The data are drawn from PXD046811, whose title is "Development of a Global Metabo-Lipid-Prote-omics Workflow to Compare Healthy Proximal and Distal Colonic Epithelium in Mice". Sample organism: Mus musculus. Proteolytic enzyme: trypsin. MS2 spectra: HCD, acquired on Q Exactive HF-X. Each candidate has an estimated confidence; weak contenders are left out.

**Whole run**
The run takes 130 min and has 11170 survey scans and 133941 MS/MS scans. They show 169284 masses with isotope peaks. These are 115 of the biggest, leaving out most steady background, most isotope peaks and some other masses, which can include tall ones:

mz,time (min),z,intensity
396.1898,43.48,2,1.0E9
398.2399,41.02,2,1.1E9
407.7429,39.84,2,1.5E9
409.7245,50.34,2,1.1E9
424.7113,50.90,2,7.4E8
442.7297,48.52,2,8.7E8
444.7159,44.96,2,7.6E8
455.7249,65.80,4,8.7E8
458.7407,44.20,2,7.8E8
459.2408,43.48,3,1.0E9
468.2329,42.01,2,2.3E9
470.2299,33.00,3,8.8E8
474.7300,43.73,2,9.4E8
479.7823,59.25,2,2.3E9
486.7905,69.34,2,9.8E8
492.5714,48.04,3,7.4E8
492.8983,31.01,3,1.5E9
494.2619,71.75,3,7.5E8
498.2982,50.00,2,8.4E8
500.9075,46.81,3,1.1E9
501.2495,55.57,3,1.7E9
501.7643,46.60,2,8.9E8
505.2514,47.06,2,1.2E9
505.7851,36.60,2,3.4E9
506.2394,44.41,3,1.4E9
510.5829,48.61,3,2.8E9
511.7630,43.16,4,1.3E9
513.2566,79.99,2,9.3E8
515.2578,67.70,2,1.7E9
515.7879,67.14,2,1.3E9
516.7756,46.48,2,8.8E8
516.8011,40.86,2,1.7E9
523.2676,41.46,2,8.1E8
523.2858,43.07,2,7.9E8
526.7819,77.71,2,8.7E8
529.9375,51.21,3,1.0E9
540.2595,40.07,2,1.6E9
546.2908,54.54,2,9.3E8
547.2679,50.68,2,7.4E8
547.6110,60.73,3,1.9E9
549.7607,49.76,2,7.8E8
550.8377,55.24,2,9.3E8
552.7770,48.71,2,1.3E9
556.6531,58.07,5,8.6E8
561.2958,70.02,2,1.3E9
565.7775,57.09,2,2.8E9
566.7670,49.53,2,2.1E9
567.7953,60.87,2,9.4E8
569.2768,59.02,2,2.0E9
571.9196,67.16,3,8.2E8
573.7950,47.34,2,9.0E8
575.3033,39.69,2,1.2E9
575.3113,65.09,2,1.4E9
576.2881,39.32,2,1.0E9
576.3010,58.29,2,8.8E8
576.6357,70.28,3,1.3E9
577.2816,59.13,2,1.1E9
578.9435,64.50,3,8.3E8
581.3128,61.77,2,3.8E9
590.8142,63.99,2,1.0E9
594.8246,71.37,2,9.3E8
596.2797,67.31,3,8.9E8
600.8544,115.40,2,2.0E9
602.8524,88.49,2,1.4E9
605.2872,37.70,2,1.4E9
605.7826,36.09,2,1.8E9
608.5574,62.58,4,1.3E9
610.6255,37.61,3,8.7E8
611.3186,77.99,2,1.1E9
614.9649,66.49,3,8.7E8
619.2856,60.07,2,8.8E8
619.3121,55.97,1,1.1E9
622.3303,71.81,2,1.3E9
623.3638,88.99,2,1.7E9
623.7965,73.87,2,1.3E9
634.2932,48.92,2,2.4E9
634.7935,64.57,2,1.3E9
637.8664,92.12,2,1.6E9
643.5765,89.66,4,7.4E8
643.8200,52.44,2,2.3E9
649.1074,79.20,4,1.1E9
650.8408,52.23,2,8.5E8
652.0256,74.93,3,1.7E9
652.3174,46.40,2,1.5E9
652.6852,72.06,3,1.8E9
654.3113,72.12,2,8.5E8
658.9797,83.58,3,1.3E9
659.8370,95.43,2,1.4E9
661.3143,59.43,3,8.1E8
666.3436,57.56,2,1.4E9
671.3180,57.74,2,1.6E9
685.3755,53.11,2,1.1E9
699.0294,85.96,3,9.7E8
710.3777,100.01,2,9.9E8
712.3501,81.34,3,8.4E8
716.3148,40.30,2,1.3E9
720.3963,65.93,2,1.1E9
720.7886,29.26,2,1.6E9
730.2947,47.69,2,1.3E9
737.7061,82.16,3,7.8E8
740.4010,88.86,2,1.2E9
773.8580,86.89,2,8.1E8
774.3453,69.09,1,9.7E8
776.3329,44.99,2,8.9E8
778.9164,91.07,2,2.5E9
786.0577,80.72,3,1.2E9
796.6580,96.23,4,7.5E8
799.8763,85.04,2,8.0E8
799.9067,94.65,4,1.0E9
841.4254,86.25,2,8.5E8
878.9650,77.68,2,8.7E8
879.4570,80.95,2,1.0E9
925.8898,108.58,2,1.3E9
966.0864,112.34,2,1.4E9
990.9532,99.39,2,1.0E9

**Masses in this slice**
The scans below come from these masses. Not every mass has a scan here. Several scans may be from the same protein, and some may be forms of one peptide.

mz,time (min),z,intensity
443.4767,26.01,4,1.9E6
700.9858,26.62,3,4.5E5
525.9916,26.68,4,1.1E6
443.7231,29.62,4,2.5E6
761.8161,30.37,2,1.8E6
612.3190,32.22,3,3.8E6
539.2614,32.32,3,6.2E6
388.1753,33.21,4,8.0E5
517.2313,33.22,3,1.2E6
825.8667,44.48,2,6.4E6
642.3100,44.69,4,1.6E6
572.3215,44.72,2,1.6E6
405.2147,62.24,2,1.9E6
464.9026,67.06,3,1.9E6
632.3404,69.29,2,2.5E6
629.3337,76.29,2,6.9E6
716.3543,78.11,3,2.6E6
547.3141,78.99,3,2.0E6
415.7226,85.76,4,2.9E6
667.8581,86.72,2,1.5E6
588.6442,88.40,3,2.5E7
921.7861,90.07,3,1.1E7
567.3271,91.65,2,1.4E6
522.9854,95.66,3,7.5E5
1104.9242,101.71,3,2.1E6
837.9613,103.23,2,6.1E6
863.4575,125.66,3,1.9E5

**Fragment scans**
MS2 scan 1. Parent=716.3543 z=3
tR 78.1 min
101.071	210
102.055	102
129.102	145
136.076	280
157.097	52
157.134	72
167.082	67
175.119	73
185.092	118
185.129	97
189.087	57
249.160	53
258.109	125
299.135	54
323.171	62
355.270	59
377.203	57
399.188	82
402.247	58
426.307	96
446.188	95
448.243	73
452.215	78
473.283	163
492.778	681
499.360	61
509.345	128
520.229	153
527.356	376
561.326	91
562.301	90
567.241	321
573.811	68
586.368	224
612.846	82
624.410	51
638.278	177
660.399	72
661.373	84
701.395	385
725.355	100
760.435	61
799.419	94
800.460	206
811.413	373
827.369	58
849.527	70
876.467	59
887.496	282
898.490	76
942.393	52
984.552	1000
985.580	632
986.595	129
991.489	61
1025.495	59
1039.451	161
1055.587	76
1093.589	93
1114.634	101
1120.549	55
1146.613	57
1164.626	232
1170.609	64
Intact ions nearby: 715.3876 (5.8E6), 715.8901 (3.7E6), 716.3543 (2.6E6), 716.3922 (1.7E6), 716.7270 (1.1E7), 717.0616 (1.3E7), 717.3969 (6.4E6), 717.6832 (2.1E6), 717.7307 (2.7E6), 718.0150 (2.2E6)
Interpretation: ALEKVEEVEEDSEVLATEK (high)
Protein: A-kinase anchor protein 12 (Akap12, Q9WTQ5)
Peak labels: y3 +TEK at 377.203; y4 +A at 448.243; y5 +L at 561.326; y6 +V at 660.399; y8 +SE at 876.467; y9 +D at 991.489; y10 +E at 1120.549; b2 +AL at 185.129; b7 at 799.419; b8 +V at 898.490; y1-18 at 129.102; a2 at 157.134; immonium E at 102.055
Looks chimeric with: KILATPPQEDAPSVDIANIR, 3+, precursor 716.73. Ions: y1 at 175.119; b3 at 355.270; y3 at 402.247; b4 at 426.307; y4 at 473.283; b5 at 527.356; y5 at 586.368; b6 at 624.410; y6 at 701.395; y7 at 800.460; b8 at 849.527; y8 at 887.496; y9 at 984.552; y10 at 1055.587; b10 at 1093.589; b11 at 1164.626; y11 at 1170.609

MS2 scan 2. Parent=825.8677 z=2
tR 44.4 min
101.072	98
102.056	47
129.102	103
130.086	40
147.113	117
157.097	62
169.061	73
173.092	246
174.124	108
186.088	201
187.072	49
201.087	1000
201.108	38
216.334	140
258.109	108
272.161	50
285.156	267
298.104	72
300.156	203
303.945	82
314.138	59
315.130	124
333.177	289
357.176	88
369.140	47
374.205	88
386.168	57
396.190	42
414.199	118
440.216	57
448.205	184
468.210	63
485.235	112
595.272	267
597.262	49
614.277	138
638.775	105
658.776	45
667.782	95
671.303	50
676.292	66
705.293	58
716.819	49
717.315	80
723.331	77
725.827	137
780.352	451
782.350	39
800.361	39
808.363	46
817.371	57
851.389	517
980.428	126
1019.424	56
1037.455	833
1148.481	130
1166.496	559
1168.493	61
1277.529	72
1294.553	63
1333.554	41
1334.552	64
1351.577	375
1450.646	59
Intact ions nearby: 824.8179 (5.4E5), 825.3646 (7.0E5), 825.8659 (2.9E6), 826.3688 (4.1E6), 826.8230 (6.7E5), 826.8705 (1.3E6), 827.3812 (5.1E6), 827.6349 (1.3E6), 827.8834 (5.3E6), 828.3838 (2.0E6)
Interpretation: AEVGQEGEAGQFDGEK (very high)
Protein: A-kinase anchor protein 12 (Akap12, Q9WTQ5)
Peak labels: y1 +K at 147.113; y3 +GE at 333.177; y4 +D at 448.205; y5 +F at 595.272; y6 +Q at 723.331; y7 +G at 780.352; y8 +A at 851.389; y9 +E at 980.428; y10 +G at 1037.455; y11 +E at 1166.496; y12 +Q at 1294.553; y13 +G at 1351.577; y13^2 at 676.292; y14 +V at 1450.646; y14^2 at 725.827; b2 +AE at 201.087; b3 +V at 300.156; b4 +G at 357.176; b5 +Q at 485.235; b6 +E at 614.277; b7 +G at 671.303; y1-18 at 129.102; y1-17 at 130.086; y11-18 at 1148.481; y12-17 at 1277.529; y12-18^2 at 638.775; y13-18 at 1333.554; y13-17 at 1334.552; y13-17^2 at 667.782; y14-18^2 at 716.819; y14-17^2 at 717.315; b5-17 at 468.210; a2 at 173.092; a3 at 272.161; int(VG) at 157.097; int(EG-18) at 169.061; int(GQ) at 186.088; int(EG) at 187.072; int(QE) at 258.109; int(VGQ) at 285.156; int(GQE) at 315.130; int(EAGQ) at 386.168; int(EVGQ) at 414.199; immonium Q at 101.072; immonium E at 102.056

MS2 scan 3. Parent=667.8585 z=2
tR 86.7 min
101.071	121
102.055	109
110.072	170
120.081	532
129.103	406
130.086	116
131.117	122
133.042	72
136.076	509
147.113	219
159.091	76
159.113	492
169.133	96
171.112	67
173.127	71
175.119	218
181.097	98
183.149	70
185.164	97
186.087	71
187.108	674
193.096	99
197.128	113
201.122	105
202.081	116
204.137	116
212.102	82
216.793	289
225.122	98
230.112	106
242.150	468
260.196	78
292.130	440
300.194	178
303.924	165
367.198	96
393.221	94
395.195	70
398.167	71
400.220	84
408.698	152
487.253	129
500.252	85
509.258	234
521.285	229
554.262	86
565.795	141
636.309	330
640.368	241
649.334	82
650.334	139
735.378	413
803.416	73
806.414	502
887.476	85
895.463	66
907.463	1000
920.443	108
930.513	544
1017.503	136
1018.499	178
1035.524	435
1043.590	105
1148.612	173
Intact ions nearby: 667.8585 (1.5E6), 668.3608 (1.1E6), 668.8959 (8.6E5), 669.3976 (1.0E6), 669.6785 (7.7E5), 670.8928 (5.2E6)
Interpretation: SVIQTAVDQFAR (very high)
Protein: A-kinase anchor protein 12 (Akap12, Q9WTQ5)
Peak labels: y1 +R at 175.119; y3 +FA at 393.221; y4 +Q at 521.285; y5 +D at 636.309; y6 +V at 735.378; y7 +A at 806.414; y8 +T at 907.463; y9 +Q at 1035.524; y10 +I at 1148.612; b2 +SV at 187.108; b3 +I at 300.194; y7-17^2 at 395.195; y9-18 at 1017.503; y9-17 at 1018.499; y9-18^2 at 509.258; y10-18^2 at 565.795; a2 at 159.113; int(AV) at 171.112; int(QT-18) at 212.102; int(QT) at 230.112; int(IQ) at 242.150; int(QTAV) at 400.220; immonium Q at 101.071; immonium F at 120.081

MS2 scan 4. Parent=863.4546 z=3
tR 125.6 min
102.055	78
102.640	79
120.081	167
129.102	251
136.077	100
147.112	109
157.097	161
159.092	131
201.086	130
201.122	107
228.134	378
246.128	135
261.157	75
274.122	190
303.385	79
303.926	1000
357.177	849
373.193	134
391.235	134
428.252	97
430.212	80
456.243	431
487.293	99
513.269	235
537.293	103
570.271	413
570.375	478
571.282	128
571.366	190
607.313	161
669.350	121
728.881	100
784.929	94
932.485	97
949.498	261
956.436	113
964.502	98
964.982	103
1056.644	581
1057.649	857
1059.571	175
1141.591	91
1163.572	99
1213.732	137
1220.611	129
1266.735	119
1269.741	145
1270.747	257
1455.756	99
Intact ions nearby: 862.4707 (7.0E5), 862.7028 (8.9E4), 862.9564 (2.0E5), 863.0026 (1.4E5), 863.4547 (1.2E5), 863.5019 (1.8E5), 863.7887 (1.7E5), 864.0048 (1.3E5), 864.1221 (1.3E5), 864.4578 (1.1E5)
Interpretation: no reliable match

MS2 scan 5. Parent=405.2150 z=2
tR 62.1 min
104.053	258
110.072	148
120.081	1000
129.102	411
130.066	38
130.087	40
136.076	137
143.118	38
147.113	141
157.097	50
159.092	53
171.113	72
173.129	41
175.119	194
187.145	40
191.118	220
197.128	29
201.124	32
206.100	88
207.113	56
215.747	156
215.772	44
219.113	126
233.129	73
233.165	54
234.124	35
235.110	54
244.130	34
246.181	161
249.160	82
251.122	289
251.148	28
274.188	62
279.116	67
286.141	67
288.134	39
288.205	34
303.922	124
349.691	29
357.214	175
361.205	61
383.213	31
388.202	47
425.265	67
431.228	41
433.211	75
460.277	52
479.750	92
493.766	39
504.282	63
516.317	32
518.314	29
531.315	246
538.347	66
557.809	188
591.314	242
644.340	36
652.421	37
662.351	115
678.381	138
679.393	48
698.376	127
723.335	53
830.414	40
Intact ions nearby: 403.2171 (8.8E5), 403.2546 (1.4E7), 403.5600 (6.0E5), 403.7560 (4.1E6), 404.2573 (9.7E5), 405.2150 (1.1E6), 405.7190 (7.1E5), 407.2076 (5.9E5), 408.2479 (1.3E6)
Interpretation: MFAVDVK (very high)
Protein: Elongation factor-like GTPase 1 (Efl1, Q8C0D5)
Peak labels: y1 +K at 147.113; y2 +V at 246.181; y3 +D at 361.205; y4 +V at 460.277; y5 +A at 531.315; y6 +F at 678.381; b2 +MF at 279.116; y1-18 at 129.102; y1-17 at 130.087; a2 at 251.122; int(AVD) at 286.141; int(FAVD) at 433.211; immonium M at 104.053; immonium F at 120.081

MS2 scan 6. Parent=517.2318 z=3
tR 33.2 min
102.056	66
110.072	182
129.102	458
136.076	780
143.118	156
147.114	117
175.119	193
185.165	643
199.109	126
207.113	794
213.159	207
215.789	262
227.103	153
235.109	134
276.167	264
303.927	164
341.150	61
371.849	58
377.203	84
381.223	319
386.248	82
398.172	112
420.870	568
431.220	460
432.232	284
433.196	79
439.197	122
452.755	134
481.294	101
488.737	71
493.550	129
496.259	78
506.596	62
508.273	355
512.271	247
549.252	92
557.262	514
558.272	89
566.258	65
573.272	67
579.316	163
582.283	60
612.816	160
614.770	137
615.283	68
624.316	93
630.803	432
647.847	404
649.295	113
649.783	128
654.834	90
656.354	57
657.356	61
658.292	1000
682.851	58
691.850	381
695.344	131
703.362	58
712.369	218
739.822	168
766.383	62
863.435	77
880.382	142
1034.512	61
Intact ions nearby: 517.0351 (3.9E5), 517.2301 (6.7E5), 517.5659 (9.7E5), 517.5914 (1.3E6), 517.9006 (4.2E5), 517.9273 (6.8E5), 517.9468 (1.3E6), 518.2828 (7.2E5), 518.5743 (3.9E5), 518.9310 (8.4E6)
Interpretation: AYSDHDNRWETR (very high)
Protein: Coiled-coil domain-containing protein 9 (Ccdc9, Q8VC31)
Peak labels: y1 +R at 175.119; y2 +T at 276.167; y6^2 at 431.220; y7^2 +D at 488.737; y8^2 +H at 557.262; y9^2 +D at 614.770; y10^2 +S at 658.292; y10^3 at 439.197; y11^2 +Y at 739.822; y11^3 at 493.550; b2 +AY at 235.109; y4-18 at 573.272; y10-18^2 at 649.295; y10-17^2 at 649.783; a2 at 207.113; immonium E at 102.056; immonium H at 110.072; immonium Y at 136.076

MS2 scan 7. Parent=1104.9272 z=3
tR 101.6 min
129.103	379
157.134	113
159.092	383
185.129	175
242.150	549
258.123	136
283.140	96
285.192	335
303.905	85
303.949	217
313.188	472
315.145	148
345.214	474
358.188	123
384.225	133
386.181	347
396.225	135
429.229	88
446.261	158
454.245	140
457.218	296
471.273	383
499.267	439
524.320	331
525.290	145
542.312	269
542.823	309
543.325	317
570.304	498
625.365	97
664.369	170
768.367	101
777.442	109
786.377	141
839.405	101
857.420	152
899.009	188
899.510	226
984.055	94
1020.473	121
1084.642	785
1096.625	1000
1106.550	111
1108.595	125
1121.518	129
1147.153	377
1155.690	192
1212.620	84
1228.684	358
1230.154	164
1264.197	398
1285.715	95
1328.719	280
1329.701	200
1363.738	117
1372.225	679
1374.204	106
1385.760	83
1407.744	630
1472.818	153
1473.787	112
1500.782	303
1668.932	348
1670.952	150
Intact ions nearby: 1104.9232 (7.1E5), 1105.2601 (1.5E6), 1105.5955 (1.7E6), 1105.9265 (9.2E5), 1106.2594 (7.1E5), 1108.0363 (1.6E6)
Interpretation: LAGAWASEAYTPQGLKPVSTEAPPIIFATPTK (very high)
Protein: Cytochrome c oxidase subunit 7A2-like, mitochondrial (Cox7a2l, Q61387)
Peak labels: y3 +PTK at 345.214; y4 +T at 446.261; y6 +FA at 664.369; y7 +I at 777.442; y10 +PPI at 1084.642; y10^2 at 542.823; y11 +A at 1155.690; y13 +TE at 1385.760; y14 +S at 1472.818; y16 +PV at 1668.932; y17^2 +K at 899.009; y19^2 +GL at 984.055; y21^2 +PQ at 1096.625; y22^2 +T at 1147.153; y23^2 +Y at 1228.684; y24^2 +A at 1264.197; y25^2 +E at 1328.719; y26^2 +S at 1372.225; y27^2 +A at 1407.744; y28^2 +W at 1500.782; b2 +LA at 185.129; b3 +G at 242.150; b4 +A at 313.188; b5 +W at 499.267; b6 +A at 570.304; b8 +SE at 786.377; b9 +A at 857.420; b10 +Y at 1020.473; b11 +T at 1121.518; y1-18 at 129.103; y4-17 at 429.229; y26-17^2 at 1363.738; b8-18 at 768.367; b9-18 at 839.405; b22-17^2 at 1106.550; a2 at 157.134; a4 at 285.192; a5 at 471.273; a6 at 542.312; int(AW) at 258.123; int(PQG) at 283.140; int(GAW) at 315.145; int(AGAW) at 386.181; int(PQGL) at 396.225; int(PQGLK) at 524.320; immonium W at 159.092; y10^2 iso1 at 543.325; y17^2 iso1 at 899.510

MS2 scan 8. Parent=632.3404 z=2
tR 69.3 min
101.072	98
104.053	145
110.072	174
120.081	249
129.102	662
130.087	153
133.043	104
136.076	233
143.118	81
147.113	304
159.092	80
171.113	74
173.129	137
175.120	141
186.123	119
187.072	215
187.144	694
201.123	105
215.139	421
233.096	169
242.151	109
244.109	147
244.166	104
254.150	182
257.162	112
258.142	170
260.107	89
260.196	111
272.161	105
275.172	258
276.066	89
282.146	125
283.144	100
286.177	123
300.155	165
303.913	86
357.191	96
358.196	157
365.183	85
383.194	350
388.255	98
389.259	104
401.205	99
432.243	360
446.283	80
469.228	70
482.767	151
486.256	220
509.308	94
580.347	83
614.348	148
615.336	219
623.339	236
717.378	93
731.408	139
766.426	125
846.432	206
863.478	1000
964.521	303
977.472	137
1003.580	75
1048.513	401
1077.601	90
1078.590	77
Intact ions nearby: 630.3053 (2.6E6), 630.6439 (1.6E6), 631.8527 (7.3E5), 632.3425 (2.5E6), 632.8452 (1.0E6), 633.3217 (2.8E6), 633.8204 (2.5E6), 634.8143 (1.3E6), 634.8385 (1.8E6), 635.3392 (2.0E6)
Interpretation: EGITPWASFKK (very high)
Protein: A-kinase anchor protein 12 (Akap12, Q9WTQ5)
Peak labels: y1 +K at 147.113; y4 +SFK at 509.308; y5 +A at 580.347; y6 +W at 766.426; y7 +P at 863.478; y7^2 at 432.243; y8 +T at 964.521; y8^2 at 482.767; y9 +I at 1077.601; b2 +EG at 187.072; b3 +I at 300.155; b4 +T at 401.205; y1-18 at 129.102; y1-17 at 130.087; b3-18 at 282.146; b4-18 at 383.194; a3 at 272.161; precursor-18^2 at 623.339; int(PWASFK) at 717.378; immonium F at 120.081; immonium W at 159.092

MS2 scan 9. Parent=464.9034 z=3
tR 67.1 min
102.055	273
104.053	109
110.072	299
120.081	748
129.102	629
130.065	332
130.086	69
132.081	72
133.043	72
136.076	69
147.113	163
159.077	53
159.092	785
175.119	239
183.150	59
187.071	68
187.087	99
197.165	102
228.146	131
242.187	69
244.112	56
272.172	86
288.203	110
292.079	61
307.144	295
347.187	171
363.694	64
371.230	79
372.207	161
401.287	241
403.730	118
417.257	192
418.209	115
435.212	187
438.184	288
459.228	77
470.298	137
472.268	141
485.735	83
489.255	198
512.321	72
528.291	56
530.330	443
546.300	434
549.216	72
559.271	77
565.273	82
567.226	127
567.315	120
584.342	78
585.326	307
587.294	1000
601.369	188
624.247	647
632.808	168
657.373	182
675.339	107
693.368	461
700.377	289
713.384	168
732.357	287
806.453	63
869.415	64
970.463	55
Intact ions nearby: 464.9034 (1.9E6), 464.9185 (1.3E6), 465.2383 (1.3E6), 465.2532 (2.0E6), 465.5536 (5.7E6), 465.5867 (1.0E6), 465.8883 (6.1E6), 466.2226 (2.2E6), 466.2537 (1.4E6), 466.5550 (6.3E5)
Interpretation: KFFTHGWAGWR (very high)
Protein: A-kinase anchor protein 12 (Akap12, Q9WTQ5)
Peak labels: y1 +R at 175.119; y4 +AGW at 489.255; y5 +W at 675.339; y6 +G at 732.357; y7 +H at 869.415; y7^2 at 435.212; y8 +T at 970.463; y8^2 at 485.735; y9^2 +F at 559.271; y10^2 +F at 632.808; precursor-17^3 at 459.228; immonium H at 110.072; immonium F at 120.081; immonium W at 159.092
Looks chimeric with: RAPFDLFENRK, 3+, precursor 464.92. Ions: y1 at 147.113; b2 at 228.146; y3 at 417.257; b4 at 472.268; y4 at 546.300; b5 at 587.294; y5 at 693.368; b6 at 700.377; y6 at 806.453

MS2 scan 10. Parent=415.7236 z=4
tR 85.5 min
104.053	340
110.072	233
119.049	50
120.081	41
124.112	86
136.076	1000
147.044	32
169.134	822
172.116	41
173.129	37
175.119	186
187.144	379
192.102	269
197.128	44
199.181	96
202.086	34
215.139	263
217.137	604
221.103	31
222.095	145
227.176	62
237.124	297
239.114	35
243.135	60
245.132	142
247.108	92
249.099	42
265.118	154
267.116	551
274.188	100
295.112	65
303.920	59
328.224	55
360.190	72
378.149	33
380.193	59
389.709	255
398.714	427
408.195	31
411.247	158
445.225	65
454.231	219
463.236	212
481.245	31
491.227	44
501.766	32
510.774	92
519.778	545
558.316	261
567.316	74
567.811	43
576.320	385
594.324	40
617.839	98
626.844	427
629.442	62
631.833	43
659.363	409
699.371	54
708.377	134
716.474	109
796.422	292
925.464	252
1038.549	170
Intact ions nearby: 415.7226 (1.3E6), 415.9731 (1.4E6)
Interpretation: IMYTILEHTFHVR (very high)
Protein: Glycine--tRNA ligase (Gars1, Q9CZD3)
Peak labels: y1 +R at 175.119; y2 +V at 274.188; y3 +H at 411.247; y4 +F at 558.316; y5 +T at 659.363; y6 +H at 796.422; y6^2 at 398.714; y7 +E at 925.464; y7^2 at 463.236; y8 +L at 1038.549; y8^2 at 519.778; y9^2 +I at 576.320; y10^2 +T at 626.844; y11^2 +Y at 708.377; b2 +IM at 245.132; b3 +Y at 408.195; y6-18^2 at 389.709; y7-18^2 at 454.231; y8-18^2 at 510.774; y9-18^2 at 567.316; y9-17^2 at 567.811; y10-18^2 at 617.839; y11-18^2 at 699.371; a2 at 217.137; int(TI-28) at 187.144; int(TI-18) at 197.128; int(IL-28) at 199.181; int(TI) at 215.139; int(HT-18) at 221.103; int(IL) at 227.176; int(YT-28) at 237.124; int(HT) at 239.114; int(LE) at 243.135; int(YT-18) at 247.108; int(YT) at 265.118; int(MY-28) at 267.116; int(MY) at 295.112; int(TIL) at 328.224; int(LEH) at 380.193; int(LEHT) at 481.245; immonium M at 104.053; immonium H at 110.072; immonium F at 120.081; immonium Y at 136.076

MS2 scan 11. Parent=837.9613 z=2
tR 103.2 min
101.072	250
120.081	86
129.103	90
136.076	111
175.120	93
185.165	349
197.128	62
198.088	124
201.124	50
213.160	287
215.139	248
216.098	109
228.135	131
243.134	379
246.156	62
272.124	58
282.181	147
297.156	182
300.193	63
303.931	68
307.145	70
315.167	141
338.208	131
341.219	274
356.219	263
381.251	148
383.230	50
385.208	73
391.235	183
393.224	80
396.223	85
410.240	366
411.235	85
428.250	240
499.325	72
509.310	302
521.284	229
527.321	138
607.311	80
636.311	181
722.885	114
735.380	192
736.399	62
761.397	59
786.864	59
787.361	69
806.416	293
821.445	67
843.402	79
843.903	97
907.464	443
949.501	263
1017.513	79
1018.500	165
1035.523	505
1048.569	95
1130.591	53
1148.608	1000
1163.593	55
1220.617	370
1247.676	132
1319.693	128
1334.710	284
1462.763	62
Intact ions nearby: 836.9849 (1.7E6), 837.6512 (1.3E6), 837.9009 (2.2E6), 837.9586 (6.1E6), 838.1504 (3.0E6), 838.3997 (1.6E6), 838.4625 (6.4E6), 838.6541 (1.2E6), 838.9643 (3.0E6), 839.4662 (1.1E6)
Against scan 3, the neutral mass is about 340.21 Da heavier. Recurring here: that scan's y3, y4, y5, y6, y7, y8, y9 and y10. Moved by the same mass: scan 3's b2 to 527.321 (b5 here).
Interpretation: IVQSVIQTAVDQFAR (very high)
Protein: A-kinase anchor protein 12 (Akap12, Q9WTQ5)
Peak labels: y1 +R at 175.120; y2 +A at 246.156; y3 +F at 393.224; y4 +Q at 521.284; y5 +D at 636.311; y6 +V at 735.380; y7 +A at 806.416; y8 +T at 907.464; y9 +Q at 1035.523; y10 +I at 1148.608; y11 +V at 1247.676; y12 +S at 1334.710; y13 +Q at 1462.763; b2 +IV at 213.160; b3 +Q at 341.219; b4 +S at 428.250; b5 +V at 527.321; y9-18 at 1017.513; y9-17 at 1018.500; y10-18 at 1130.591; y13-18^2 at 722.885; b4-18 at 410.240; b5-18 at 509.310; a2 at 185.165; a5 at 499.325; int(QS-18) at 198.088; int(QS) at 216.098; int(VQ) at 228.135; int(SVI-18) at 282.181; int(VQS-18) at 297.156; int(SVI) at 300.193; int(VQS) at 315.167; immonium Q at 101.072; immonium F at 120.081
Looks chimeric with: EILVGDVGATITDPFK, 2+, precursor 837.95. Ions: b2 at 243.134; b3 at 356.219; y3 at 391.235; y5 at 607.311; y7 at 821.445; y9 at 949.501; y10 at 1048.569; y11 at 1163.593; y12 at 1220.617; y13 at 1319.693

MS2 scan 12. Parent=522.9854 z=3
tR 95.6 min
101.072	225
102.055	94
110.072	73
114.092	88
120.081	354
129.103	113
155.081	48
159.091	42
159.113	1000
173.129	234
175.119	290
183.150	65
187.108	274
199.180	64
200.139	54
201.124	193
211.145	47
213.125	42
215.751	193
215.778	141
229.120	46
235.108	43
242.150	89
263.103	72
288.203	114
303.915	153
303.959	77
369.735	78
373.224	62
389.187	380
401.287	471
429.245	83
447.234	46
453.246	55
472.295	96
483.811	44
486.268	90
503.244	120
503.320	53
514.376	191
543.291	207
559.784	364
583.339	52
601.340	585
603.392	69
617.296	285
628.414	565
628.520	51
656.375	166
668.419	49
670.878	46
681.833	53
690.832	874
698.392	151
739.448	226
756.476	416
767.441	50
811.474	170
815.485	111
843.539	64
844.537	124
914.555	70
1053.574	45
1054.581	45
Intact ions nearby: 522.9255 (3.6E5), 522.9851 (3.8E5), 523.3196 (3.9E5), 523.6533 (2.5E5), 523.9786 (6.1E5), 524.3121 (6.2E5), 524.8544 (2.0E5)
Interpretation: KLMVEPLQNILIR (very high)
Protein: Cullin-2 (Cul2, Q9D4H8)
Peak labels: y1 +R at 175.119; y2 +I at 288.203; y3 +L at 401.287; y4 +I at 514.376; y5 +N at 628.414; y6 +Q at 756.476; y8^2 +PL at 483.811; b3 +KLM at 373.224; b4 +V at 472.295; b5 +E at 601.340; b6 +P at 698.392; b7 +L at 811.474; b9 +QN at 1053.574; y6-17 at 739.448; int(PLQN) at 453.246; immonium Q at 101.072; immonium E at 102.055; b9 iso1 at 1054.581

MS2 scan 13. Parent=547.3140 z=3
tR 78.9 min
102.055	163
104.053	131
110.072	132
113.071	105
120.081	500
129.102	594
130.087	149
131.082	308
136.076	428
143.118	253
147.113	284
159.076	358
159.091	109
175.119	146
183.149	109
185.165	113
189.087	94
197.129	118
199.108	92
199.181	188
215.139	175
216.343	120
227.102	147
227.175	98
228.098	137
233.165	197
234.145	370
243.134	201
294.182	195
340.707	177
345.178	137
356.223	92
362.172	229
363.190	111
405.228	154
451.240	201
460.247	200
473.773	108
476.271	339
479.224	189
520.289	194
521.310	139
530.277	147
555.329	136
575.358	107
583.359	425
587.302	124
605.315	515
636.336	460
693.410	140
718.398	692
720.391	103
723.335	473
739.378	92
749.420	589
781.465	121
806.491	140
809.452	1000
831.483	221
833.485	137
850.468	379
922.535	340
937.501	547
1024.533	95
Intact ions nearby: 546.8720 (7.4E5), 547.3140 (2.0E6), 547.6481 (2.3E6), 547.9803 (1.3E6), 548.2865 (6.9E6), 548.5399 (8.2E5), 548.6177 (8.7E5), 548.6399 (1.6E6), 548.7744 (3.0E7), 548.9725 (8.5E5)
Interpretation: ILRAEPEILELESK (very high)
Protein: A-kinase anchor protein 12 (Akap12, Q9WTQ5)
Peak labels: y1 +K at 147.113; y2 +S at 234.145; y3 +E at 363.190; y4 +L at 476.271; y5 +E at 605.315; y6 +L at 718.398; y7 +I at 831.483; b2 +IL at 227.175; b5 +RAE at 583.359; b6^2 +P at 340.707; b7 +E at 809.452; b7^2 at 405.228; b8 +I at 922.535; y1-18 at 129.102; y1-17 at 130.087; y3-18 at 345.178; y5-18 at 587.302; y9-18^2 at 520.289; a2 at 199.181; immonium E at 102.055
Looks chimeric with: ASSTLDNLFK, 2+, precursor 548.29. Ions: b2 at 159.076; y2 at 294.182; y4 at 521.310; y5 at 636.336; y6 at 749.420; y7 at 850.468; y8 at 937.501; y9 at 1024.533

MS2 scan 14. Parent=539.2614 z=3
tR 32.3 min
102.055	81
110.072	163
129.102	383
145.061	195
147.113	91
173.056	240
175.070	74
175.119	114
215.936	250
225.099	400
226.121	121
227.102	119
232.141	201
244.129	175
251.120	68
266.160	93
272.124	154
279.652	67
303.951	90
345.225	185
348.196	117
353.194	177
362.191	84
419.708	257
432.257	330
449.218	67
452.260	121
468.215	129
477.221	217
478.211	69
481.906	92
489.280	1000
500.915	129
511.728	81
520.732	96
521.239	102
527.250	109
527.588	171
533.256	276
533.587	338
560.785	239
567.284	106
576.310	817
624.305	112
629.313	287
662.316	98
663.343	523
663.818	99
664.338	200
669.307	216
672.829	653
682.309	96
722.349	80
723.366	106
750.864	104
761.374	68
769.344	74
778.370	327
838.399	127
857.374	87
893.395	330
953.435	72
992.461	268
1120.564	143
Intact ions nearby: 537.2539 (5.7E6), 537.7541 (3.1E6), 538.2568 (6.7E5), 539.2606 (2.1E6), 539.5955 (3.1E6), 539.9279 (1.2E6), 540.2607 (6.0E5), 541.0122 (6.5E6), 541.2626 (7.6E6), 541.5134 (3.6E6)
Interpretation: N(+0.98)GVSHKVDDSSGSIGR (very high)
Protein: Glycine--tRNA ligase (Gars1, Q9CZD3)
Peak labels: y1 +R at 175.119; y2 +G at 232.141; y3 +I at 345.225; y4 +S at 432.257; y5 +G at 489.280; y6 +S at 576.310; y7 +S at 663.343; y8 +D at 778.370; y9 +D at 893.395; y10 +V at 992.461; y11 +K at 1120.564; y11^2 at 560.785; y12^2 +H at 629.313; y13^2 +S at 672.829; y15^2 +GV at 750.864; y15^3 at 500.915; b2 +N(+0.98)G at 173.056; b3 +V at 272.124; b6 +SHK at 624.305; b7^2 +V at 362.191; b8 +D at 838.399; b8^2 at 419.708; b9 +D at 953.435; b9^2 at 477.221; b10^2 +S at 520.732; y6-18^2 at 279.652; y13-18^2 at 663.818; b5-18 at 478.211; b7-18^2 at 353.194; b9-18^2 at 468.215; b10-18^2 at 511.728; a2 at 145.061; a3 at 244.129; precursor-18^3 at 533.256; precursor-17^3 at 533.587; int(SS) at 175.070; int(SH) at 225.099; int(HK) at 266.160; int(VSHK) at 452.260; immonium H at 110.072; b10^2 iso1 at 521.239

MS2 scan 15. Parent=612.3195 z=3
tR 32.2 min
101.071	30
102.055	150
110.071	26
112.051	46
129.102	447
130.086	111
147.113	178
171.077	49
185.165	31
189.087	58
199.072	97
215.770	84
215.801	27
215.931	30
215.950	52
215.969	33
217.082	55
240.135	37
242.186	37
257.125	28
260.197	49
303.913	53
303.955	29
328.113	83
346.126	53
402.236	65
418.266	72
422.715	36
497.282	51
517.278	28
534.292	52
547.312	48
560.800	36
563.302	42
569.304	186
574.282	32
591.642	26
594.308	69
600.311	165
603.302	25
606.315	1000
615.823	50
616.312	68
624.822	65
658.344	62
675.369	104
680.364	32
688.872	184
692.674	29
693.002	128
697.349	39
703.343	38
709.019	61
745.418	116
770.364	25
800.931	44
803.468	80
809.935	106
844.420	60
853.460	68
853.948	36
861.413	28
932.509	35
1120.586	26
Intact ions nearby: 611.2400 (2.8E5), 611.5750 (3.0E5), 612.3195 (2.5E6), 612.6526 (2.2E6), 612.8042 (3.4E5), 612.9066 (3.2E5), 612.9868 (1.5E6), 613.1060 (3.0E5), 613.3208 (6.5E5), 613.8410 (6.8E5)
Interpretation: ESELKQSTEKQEGTLK (very high)
Protein: A-kinase anchor protein 12 (Akap12, Q9WTQ5)
Peak labels: y1 +K at 147.113; y2 +L at 260.197; y4 +GT at 418.266; y5 +E at 547.312; y6 +Q at 675.369; y7 +K at 803.468; y7^2 at 402.236; y8 +E at 932.509; y9^2 +T at 517.278; y10 +S at 1120.586; y10^2 at 560.800; y11^2 +Q at 624.822; y12^2 +K at 688.872; y13^2 +L at 745.418; y13^3 at 497.282; y14^2 +E at 809.935; y15^2 +S at 853.460; b2 +ES at 217.082; b3 +E at 346.126; y1-18 at 129.102; y1-17 at 130.086; y2-18 at 242.186; y6-17 at 658.344; y11-18^2 at 615.823; y11-17^2 at 616.312; y12-17^2 at 680.364; y14-18^2 at 800.931; b2-18 at 199.072; b3-18 at 328.113; b5-18 at 569.304; b6-18 at 697.349; a1 at 102.055; a2 at 189.087; precursor-18^3 at 606.315; immonium Q at 101.071

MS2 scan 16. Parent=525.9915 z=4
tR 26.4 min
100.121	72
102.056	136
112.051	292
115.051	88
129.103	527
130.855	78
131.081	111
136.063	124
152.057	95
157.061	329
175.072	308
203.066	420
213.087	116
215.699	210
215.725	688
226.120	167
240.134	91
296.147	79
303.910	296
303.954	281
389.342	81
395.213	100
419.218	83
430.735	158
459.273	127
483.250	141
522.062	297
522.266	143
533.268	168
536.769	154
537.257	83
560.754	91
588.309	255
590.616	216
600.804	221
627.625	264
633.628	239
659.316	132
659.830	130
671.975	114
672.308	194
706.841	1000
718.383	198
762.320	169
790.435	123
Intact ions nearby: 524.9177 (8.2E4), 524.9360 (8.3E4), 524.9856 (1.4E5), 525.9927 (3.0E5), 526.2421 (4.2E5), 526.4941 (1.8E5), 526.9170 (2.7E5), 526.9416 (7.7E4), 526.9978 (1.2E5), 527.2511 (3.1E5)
Interpretation: SDEDNKPDAGPDAAGKESAAR (very high)
Protein: A-kinase anchor protein 12 (Akap12, Q9WTQ5)
Peak labels: y5 at 533.268; y7 +GK at 718.383; y7^3 at 240.134; y8^2 +A at 395.213; y9^2 +A at 430.735; y11^2 +PD at 536.769; y13^2 +AG at 600.804; y15^2 +PD at 706.841; y18^3 +DNK at 590.616; y19^3 +E at 633.628; y20^3 +D at 671.975; b2 +SD at 203.066; a2 at 175.072; int(AGP) at 226.120; immonium E at 102.056; y20^3 iso1 at 672.308

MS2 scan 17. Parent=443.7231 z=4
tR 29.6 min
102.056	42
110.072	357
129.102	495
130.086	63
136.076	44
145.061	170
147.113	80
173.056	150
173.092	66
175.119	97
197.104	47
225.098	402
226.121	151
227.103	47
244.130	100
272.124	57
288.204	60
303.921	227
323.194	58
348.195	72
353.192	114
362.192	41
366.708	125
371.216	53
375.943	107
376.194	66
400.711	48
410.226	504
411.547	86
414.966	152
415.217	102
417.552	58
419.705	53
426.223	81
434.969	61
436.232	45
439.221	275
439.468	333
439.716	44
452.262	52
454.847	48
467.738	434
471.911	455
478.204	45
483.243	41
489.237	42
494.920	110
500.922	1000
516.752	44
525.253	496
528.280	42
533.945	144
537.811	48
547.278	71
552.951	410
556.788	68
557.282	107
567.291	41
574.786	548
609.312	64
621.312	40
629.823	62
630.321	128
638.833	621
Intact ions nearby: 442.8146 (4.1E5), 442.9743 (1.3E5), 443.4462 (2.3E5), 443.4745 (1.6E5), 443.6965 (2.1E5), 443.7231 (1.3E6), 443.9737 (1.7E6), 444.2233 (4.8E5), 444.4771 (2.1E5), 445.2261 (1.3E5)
Relative to scan 14, the neutral mass is about 156.10 Da heavier. Recurring here: scan 14's b2, b3, b7^2, b8^2 and y1. Shifted by that mass, divided by the ion's charge: scan 14's y11^2 to 638.833 (y12^2 here), y15^3 to 552.951 (y16^3 here).
Interpretation: N(+0.98)GVSHKVDDSSGSIGRR (very high)
Protein: Glycine--tRNA ligase (Gars1, Q9CZD3)
Peak labels: y1 +R at 175.119; y3^3 +GR at 130.086; y6^2 +GSI at 323.194; y7^2 +S at 366.708; y8^2 +S at 410.226; y9^2 +D at 467.738; y10^2 +D at 525.253; y11^2 +V at 574.786; y12^2 +K at 638.833; y12^3 at 426.223; y13^3 +H at 471.911; y14^3 +S at 500.922; y14^4 at 375.943; y15^3 +V at 533.945; y15^4 at 400.711; y16^3 +G at 552.951; y16^4 at 414.966; b2 +N(+0.98)G at 173.056; b3 +V at 272.124; b7^2 at 362.192; b8^2 +D at 419.705; y3-17 at 371.216; y12-18^2 at 629.823; y12-17^2 at 630.321; b5-18 at 478.204; a2 at 145.061; a3 at 244.130; precursor-18^4 at 439.221; precursor-17^4 at 439.468; int(SH-28) at 197.104; int(SH) at 225.098; int(SHK) at 353.192; int(VSHK) at 452.262; immonium H at 110.072; y14^4 iso1 at 376.194; y16^4 iso1 at 415.217; precursor-17^4 iso1 at 439.716

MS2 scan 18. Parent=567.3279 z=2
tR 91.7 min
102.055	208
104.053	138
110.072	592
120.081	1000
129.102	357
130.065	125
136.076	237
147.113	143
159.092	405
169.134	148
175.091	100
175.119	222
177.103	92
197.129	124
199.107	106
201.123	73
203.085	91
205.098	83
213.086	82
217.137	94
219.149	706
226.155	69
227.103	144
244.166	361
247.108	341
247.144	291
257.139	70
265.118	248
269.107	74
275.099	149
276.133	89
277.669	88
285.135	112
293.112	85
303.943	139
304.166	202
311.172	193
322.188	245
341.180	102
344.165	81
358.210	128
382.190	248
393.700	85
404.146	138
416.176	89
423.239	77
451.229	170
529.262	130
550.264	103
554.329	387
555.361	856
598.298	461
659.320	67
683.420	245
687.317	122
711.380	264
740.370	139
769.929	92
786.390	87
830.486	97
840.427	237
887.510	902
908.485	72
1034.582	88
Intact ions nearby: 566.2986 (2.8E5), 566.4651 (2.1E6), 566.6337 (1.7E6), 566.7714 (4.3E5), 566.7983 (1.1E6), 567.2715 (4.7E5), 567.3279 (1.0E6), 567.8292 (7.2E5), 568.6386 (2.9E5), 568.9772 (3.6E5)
Interpretation: VFGFQPLAVR (very high)
Protein: 4-hydroxyphenylpyruvate dioxygenase-like protein (Hpdl, Q8K248)
Peak labels: y1 +R at 175.119; y5 at 555.361; y6 +Q at 683.420; y7 +F at 830.486; y8 +G at 887.510; y9 +F at 1034.582; b2 +VF at 247.144; b3 +G at 304.166; b4 +F at 451.229; b6-17 at 659.320; a2 at 219.149; a4 at 423.239; immonium F at 120.081
Looks chimeric with: IMHFPTWVDLKGEDSVPDTVHHVVVPVNPK, 6+, precursor 566.30. Ions: y1 at 147.113; y2 at 244.166; y3 at 358.210; b3 at 382.190; b4 at 529.262; y5 at 554.329

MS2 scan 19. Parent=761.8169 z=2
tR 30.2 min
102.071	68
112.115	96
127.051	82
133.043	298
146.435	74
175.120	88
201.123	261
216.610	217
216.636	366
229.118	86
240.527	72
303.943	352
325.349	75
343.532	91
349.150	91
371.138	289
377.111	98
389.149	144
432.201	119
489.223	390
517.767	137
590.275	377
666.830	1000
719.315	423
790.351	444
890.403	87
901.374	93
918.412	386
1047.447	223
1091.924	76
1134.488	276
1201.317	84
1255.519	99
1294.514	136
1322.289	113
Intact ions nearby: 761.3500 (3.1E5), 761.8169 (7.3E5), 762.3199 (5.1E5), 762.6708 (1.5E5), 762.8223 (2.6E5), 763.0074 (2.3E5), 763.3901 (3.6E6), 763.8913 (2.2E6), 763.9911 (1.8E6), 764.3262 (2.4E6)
Interpretation: EVC(+57.02)SEQAETGPC(+57.02)R (very high)
Protein: Amyloid-beta precursor protein (App, P12023)
Peak labels: y1 +R at 175.120; y3 +PC(+57.02) at 432.201; y4 +G at 489.223; y5 +T at 590.275; y6 +E at 719.315; y7 +A at 790.351; y8 +Q at 918.412; y9 +E at 1047.447; y10 +S at 1134.488; y11 +C(+57.02) at 1294.514; b2 +EV at 229.118; b3 +C(+57.02) at 389.149; y8-17 at 901.374; b3-18 at 371.138; a2 at 201.123; int(C(+57.02)SE) at 377.111; immonium C(cam) at 133.043

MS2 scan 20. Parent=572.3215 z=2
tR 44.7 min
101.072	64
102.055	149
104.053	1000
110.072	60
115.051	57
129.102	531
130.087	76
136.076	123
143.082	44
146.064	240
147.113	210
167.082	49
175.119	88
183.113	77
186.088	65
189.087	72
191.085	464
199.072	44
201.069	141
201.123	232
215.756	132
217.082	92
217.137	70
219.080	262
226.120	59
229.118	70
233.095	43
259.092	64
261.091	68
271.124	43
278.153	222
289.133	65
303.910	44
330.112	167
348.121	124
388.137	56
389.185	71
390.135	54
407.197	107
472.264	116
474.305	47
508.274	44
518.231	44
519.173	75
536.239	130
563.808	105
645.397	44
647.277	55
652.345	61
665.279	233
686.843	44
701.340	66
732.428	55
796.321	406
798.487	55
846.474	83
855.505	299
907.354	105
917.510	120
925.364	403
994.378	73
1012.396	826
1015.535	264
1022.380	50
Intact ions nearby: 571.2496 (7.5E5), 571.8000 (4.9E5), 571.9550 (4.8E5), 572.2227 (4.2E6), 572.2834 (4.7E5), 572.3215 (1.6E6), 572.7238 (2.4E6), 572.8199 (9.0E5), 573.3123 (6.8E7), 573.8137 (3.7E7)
Interpretation: KC(+57.02)GPNILVSR (high)
Protein: Elongation factor-like GTPase 1 (Efl1, Q8C0D5)
Peak labels: y1 +R at 175.119; y4 +LVS at 474.305; y7 +PNI at 798.487; y8 +G at 855.505; y9 +C(+57.02) at 1015.535; y9^2 at 508.274; b2 +KC(+57.02) at 289.133; b2-18 at 271.124; precursor-17^2 at 563.808
Looks chimeric with: MSEMEEEMK, 2+, precursor 572.22. Ions: y1 at 147.113; b2 at 219.080; y2 at 278.153; b3 at 348.121; y3 at 407.197; y4 at 536.239; y5 at 665.279; y6 at 796.321; y7 at 925.364; y8 at 1012.396

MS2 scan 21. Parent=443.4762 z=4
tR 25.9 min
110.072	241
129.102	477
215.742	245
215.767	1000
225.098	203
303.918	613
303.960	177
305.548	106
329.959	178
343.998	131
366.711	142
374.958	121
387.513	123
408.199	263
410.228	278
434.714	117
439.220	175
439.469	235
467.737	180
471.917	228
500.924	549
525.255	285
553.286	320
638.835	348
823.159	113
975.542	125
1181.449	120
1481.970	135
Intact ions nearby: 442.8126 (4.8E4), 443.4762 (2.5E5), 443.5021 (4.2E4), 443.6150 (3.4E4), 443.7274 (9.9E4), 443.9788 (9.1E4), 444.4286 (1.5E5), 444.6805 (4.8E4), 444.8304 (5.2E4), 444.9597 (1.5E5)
Compared with scan 17, this peptide measures about 0.99 Da lighter. Recurring here: scan 17's y7^2, y8^2, y9^2, y10^2, y12^2, y13^3 and y14^3.
Interpretation: NGVSHKVDDSSGSIGRR (high)
Protein: Glycine--tRNA ligase (Gars1, Q9CZD3)
Peak labels: y7^2 at 366.711; y8^2 +S at 410.228; y9^2 +D at 467.737; y10^2 +D at 525.255; y12^2 +KV at 638.835; y13^3 +H at 471.917; y14^3 +S at 500.924; precursor-17^4 at 439.220; immonium H at 110.072; precursor-17^4 iso1 at 439.469

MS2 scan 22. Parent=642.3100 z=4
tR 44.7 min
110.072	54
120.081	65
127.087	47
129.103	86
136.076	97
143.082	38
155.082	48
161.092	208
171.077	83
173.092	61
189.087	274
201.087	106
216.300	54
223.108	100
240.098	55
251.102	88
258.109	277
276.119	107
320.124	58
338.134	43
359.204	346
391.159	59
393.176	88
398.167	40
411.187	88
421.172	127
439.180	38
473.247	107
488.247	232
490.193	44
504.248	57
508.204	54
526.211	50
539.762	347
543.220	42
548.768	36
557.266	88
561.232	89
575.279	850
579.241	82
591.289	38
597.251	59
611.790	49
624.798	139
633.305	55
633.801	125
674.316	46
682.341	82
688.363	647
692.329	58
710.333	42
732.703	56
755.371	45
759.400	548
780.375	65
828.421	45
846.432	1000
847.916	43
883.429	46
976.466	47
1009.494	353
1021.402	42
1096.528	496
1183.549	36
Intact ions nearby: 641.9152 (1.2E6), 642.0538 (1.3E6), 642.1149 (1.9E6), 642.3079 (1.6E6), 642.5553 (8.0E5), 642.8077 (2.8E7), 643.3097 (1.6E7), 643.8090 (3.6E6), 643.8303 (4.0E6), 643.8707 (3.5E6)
Interpretation: AEVGQEGEAGQFDGEKVKDGQC(+57.02)VK with an M+1 precursor (moderate)
Protein: A-kinase anchor protein 12 (Akap12, Q9WTQ5), if the peptide is right
Peak labels: y5 at 591.289; y13^2 at 755.371; y15^2 +GQ at 847.916; y16^2 +A at 883.429; y18^2 +GE at 976.466; b2 +AE at 201.087; y1-18 at 129.103; b6-17 at 597.251; a2 at 173.092; immonium F at 120.081

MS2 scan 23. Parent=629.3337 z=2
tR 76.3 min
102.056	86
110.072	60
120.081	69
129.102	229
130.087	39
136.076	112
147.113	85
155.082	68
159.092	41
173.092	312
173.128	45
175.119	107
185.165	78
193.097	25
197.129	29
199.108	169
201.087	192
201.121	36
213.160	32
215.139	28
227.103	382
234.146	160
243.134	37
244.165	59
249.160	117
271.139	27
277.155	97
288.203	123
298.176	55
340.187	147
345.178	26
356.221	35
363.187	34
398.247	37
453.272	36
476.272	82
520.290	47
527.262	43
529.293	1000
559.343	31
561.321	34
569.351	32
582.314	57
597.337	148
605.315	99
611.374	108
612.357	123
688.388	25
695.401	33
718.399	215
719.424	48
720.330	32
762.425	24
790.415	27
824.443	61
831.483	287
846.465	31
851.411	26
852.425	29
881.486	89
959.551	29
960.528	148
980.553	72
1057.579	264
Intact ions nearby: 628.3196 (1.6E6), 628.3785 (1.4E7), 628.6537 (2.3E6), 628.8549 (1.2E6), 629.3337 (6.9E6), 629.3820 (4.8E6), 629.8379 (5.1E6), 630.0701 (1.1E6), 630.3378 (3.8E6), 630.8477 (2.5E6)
Compared with scan 13, this peptide measures about 382.27 Da lighter. The peaks in common include scan 13's y1, y2, y3, y4, y5, y6 and y7. Moved by the same mass: scan 13's b5 to 201.087 (b2 here).
Interpretation: AEPEILELESK (very high)
Protein: A-kinase anchor protein 12 (Akap12, Q9WTQ5)
Peak labels: y1 +K at 147.113; y2 +S at 234.146; y3 +E at 363.187; y4 +L at 476.272; y5 +E at 605.315; y6 +L at 718.399; y7 +I at 831.483; y8 +E at 960.528; y9 +P at 1057.579; y9^2 at 529.293; b2 +AE at 201.087; y1-18 at 129.102; y1-17 at 130.087; y3-18 at 345.178; y9-18^2 at 520.290; a2 at 173.092; int(EP-28) at 199.108; int(EI-28) at 215.139; int(EP) at 227.103; int(EI) at 243.134; int(PEI) at 340.187; int(EIL) at 356.221; int(PEIL) at 453.272; int(PEILE) at 582.314; int(PEILEL) at 695.401; immonium E at 102.056

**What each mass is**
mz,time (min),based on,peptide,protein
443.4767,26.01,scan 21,NGVSHKVDDSSGSIGRR,Gars1
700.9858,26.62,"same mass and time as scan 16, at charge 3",SDEDNKPDAGPDAAGKESAAR,Akap12
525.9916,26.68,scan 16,SDEDNKPDAGPDAAGKESAAR,Akap12
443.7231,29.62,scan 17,N(+0.98)GVSHKVDDSSGSIGRR,Gars1
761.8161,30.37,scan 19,EVC(+57.02)SEQAETGPC(+57.02)R,App
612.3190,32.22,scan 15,ESELKQSTEKQEGTLK,Akap12
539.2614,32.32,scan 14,N(+0.98)GVSHKVDDSSGSIGR,Gars1
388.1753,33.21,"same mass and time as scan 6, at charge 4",AYSDHDNRWETR,Ccdc9
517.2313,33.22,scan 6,AYSDHDNRWETR,Ccdc9
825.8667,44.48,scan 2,AEVGQEGEAGQFDGEK,Akap12
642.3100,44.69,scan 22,AEVGQEGEAGQFDGEKVKDGQC(+57.02)VK with an M+1 precursor (uncertain),"Akap12, if the peptide is right"
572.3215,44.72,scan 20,KC(+57.02)GPNILVSR,Efl1
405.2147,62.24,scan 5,MFAVDVK,Efl1
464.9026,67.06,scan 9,KFFTHGWAGWR,Akap12
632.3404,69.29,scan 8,EGITPWASFKK,Akap12
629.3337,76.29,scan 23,AEPEILELESK,Akap12
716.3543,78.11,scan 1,ALEKVEEVEEDSEVLATEK,Akap12
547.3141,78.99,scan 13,ILRAEPEILELESK,Akap12
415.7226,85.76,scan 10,IMYTILEHTFHVR,Gars1
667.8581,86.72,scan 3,SVIQTAVDQFAR,Akap12
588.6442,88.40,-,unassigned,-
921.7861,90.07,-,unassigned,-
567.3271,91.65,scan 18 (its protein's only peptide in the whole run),VFGFQPLAVR,Hpdl (rests on one peptide)
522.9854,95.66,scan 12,KLMVEPLQNILIR,Cul2
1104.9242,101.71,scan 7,LAGAWASEAYTPQGLKPVSTEAPPIIFATPTK,Cox7a2l
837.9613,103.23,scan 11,IVQSVIQTAVDQFAR,Akap12
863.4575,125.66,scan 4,unassigned,-

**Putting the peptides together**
- Scans 1, 2, 3, 8, 9, 11, 13, 15, 16 and 23: 10 peptides of A-kinase anchor protein 12 (Akap12, Q9WTQ5). These scans cover residues 215-230, 285-295, 591-601, 1048-1066, 1227-1242, 1469-1489, 1492-1505 and 1509-1523 of its 1684 residues. Scan 22 may belong here too.
- Scans 5 and 20: 2 peptides of Elongation factor-like GTPase 1 (Efl1, Q8C0D5). These scans cover residues 417-423 and 830-839 of its 1127 residues.
- Scans 10, 14, 17 and 21: 3 peptides of Glycine--tRNA ligase (Gars1, Q9CZD3). These scans cover residues 574-586 and 631-647 of its 729 residues.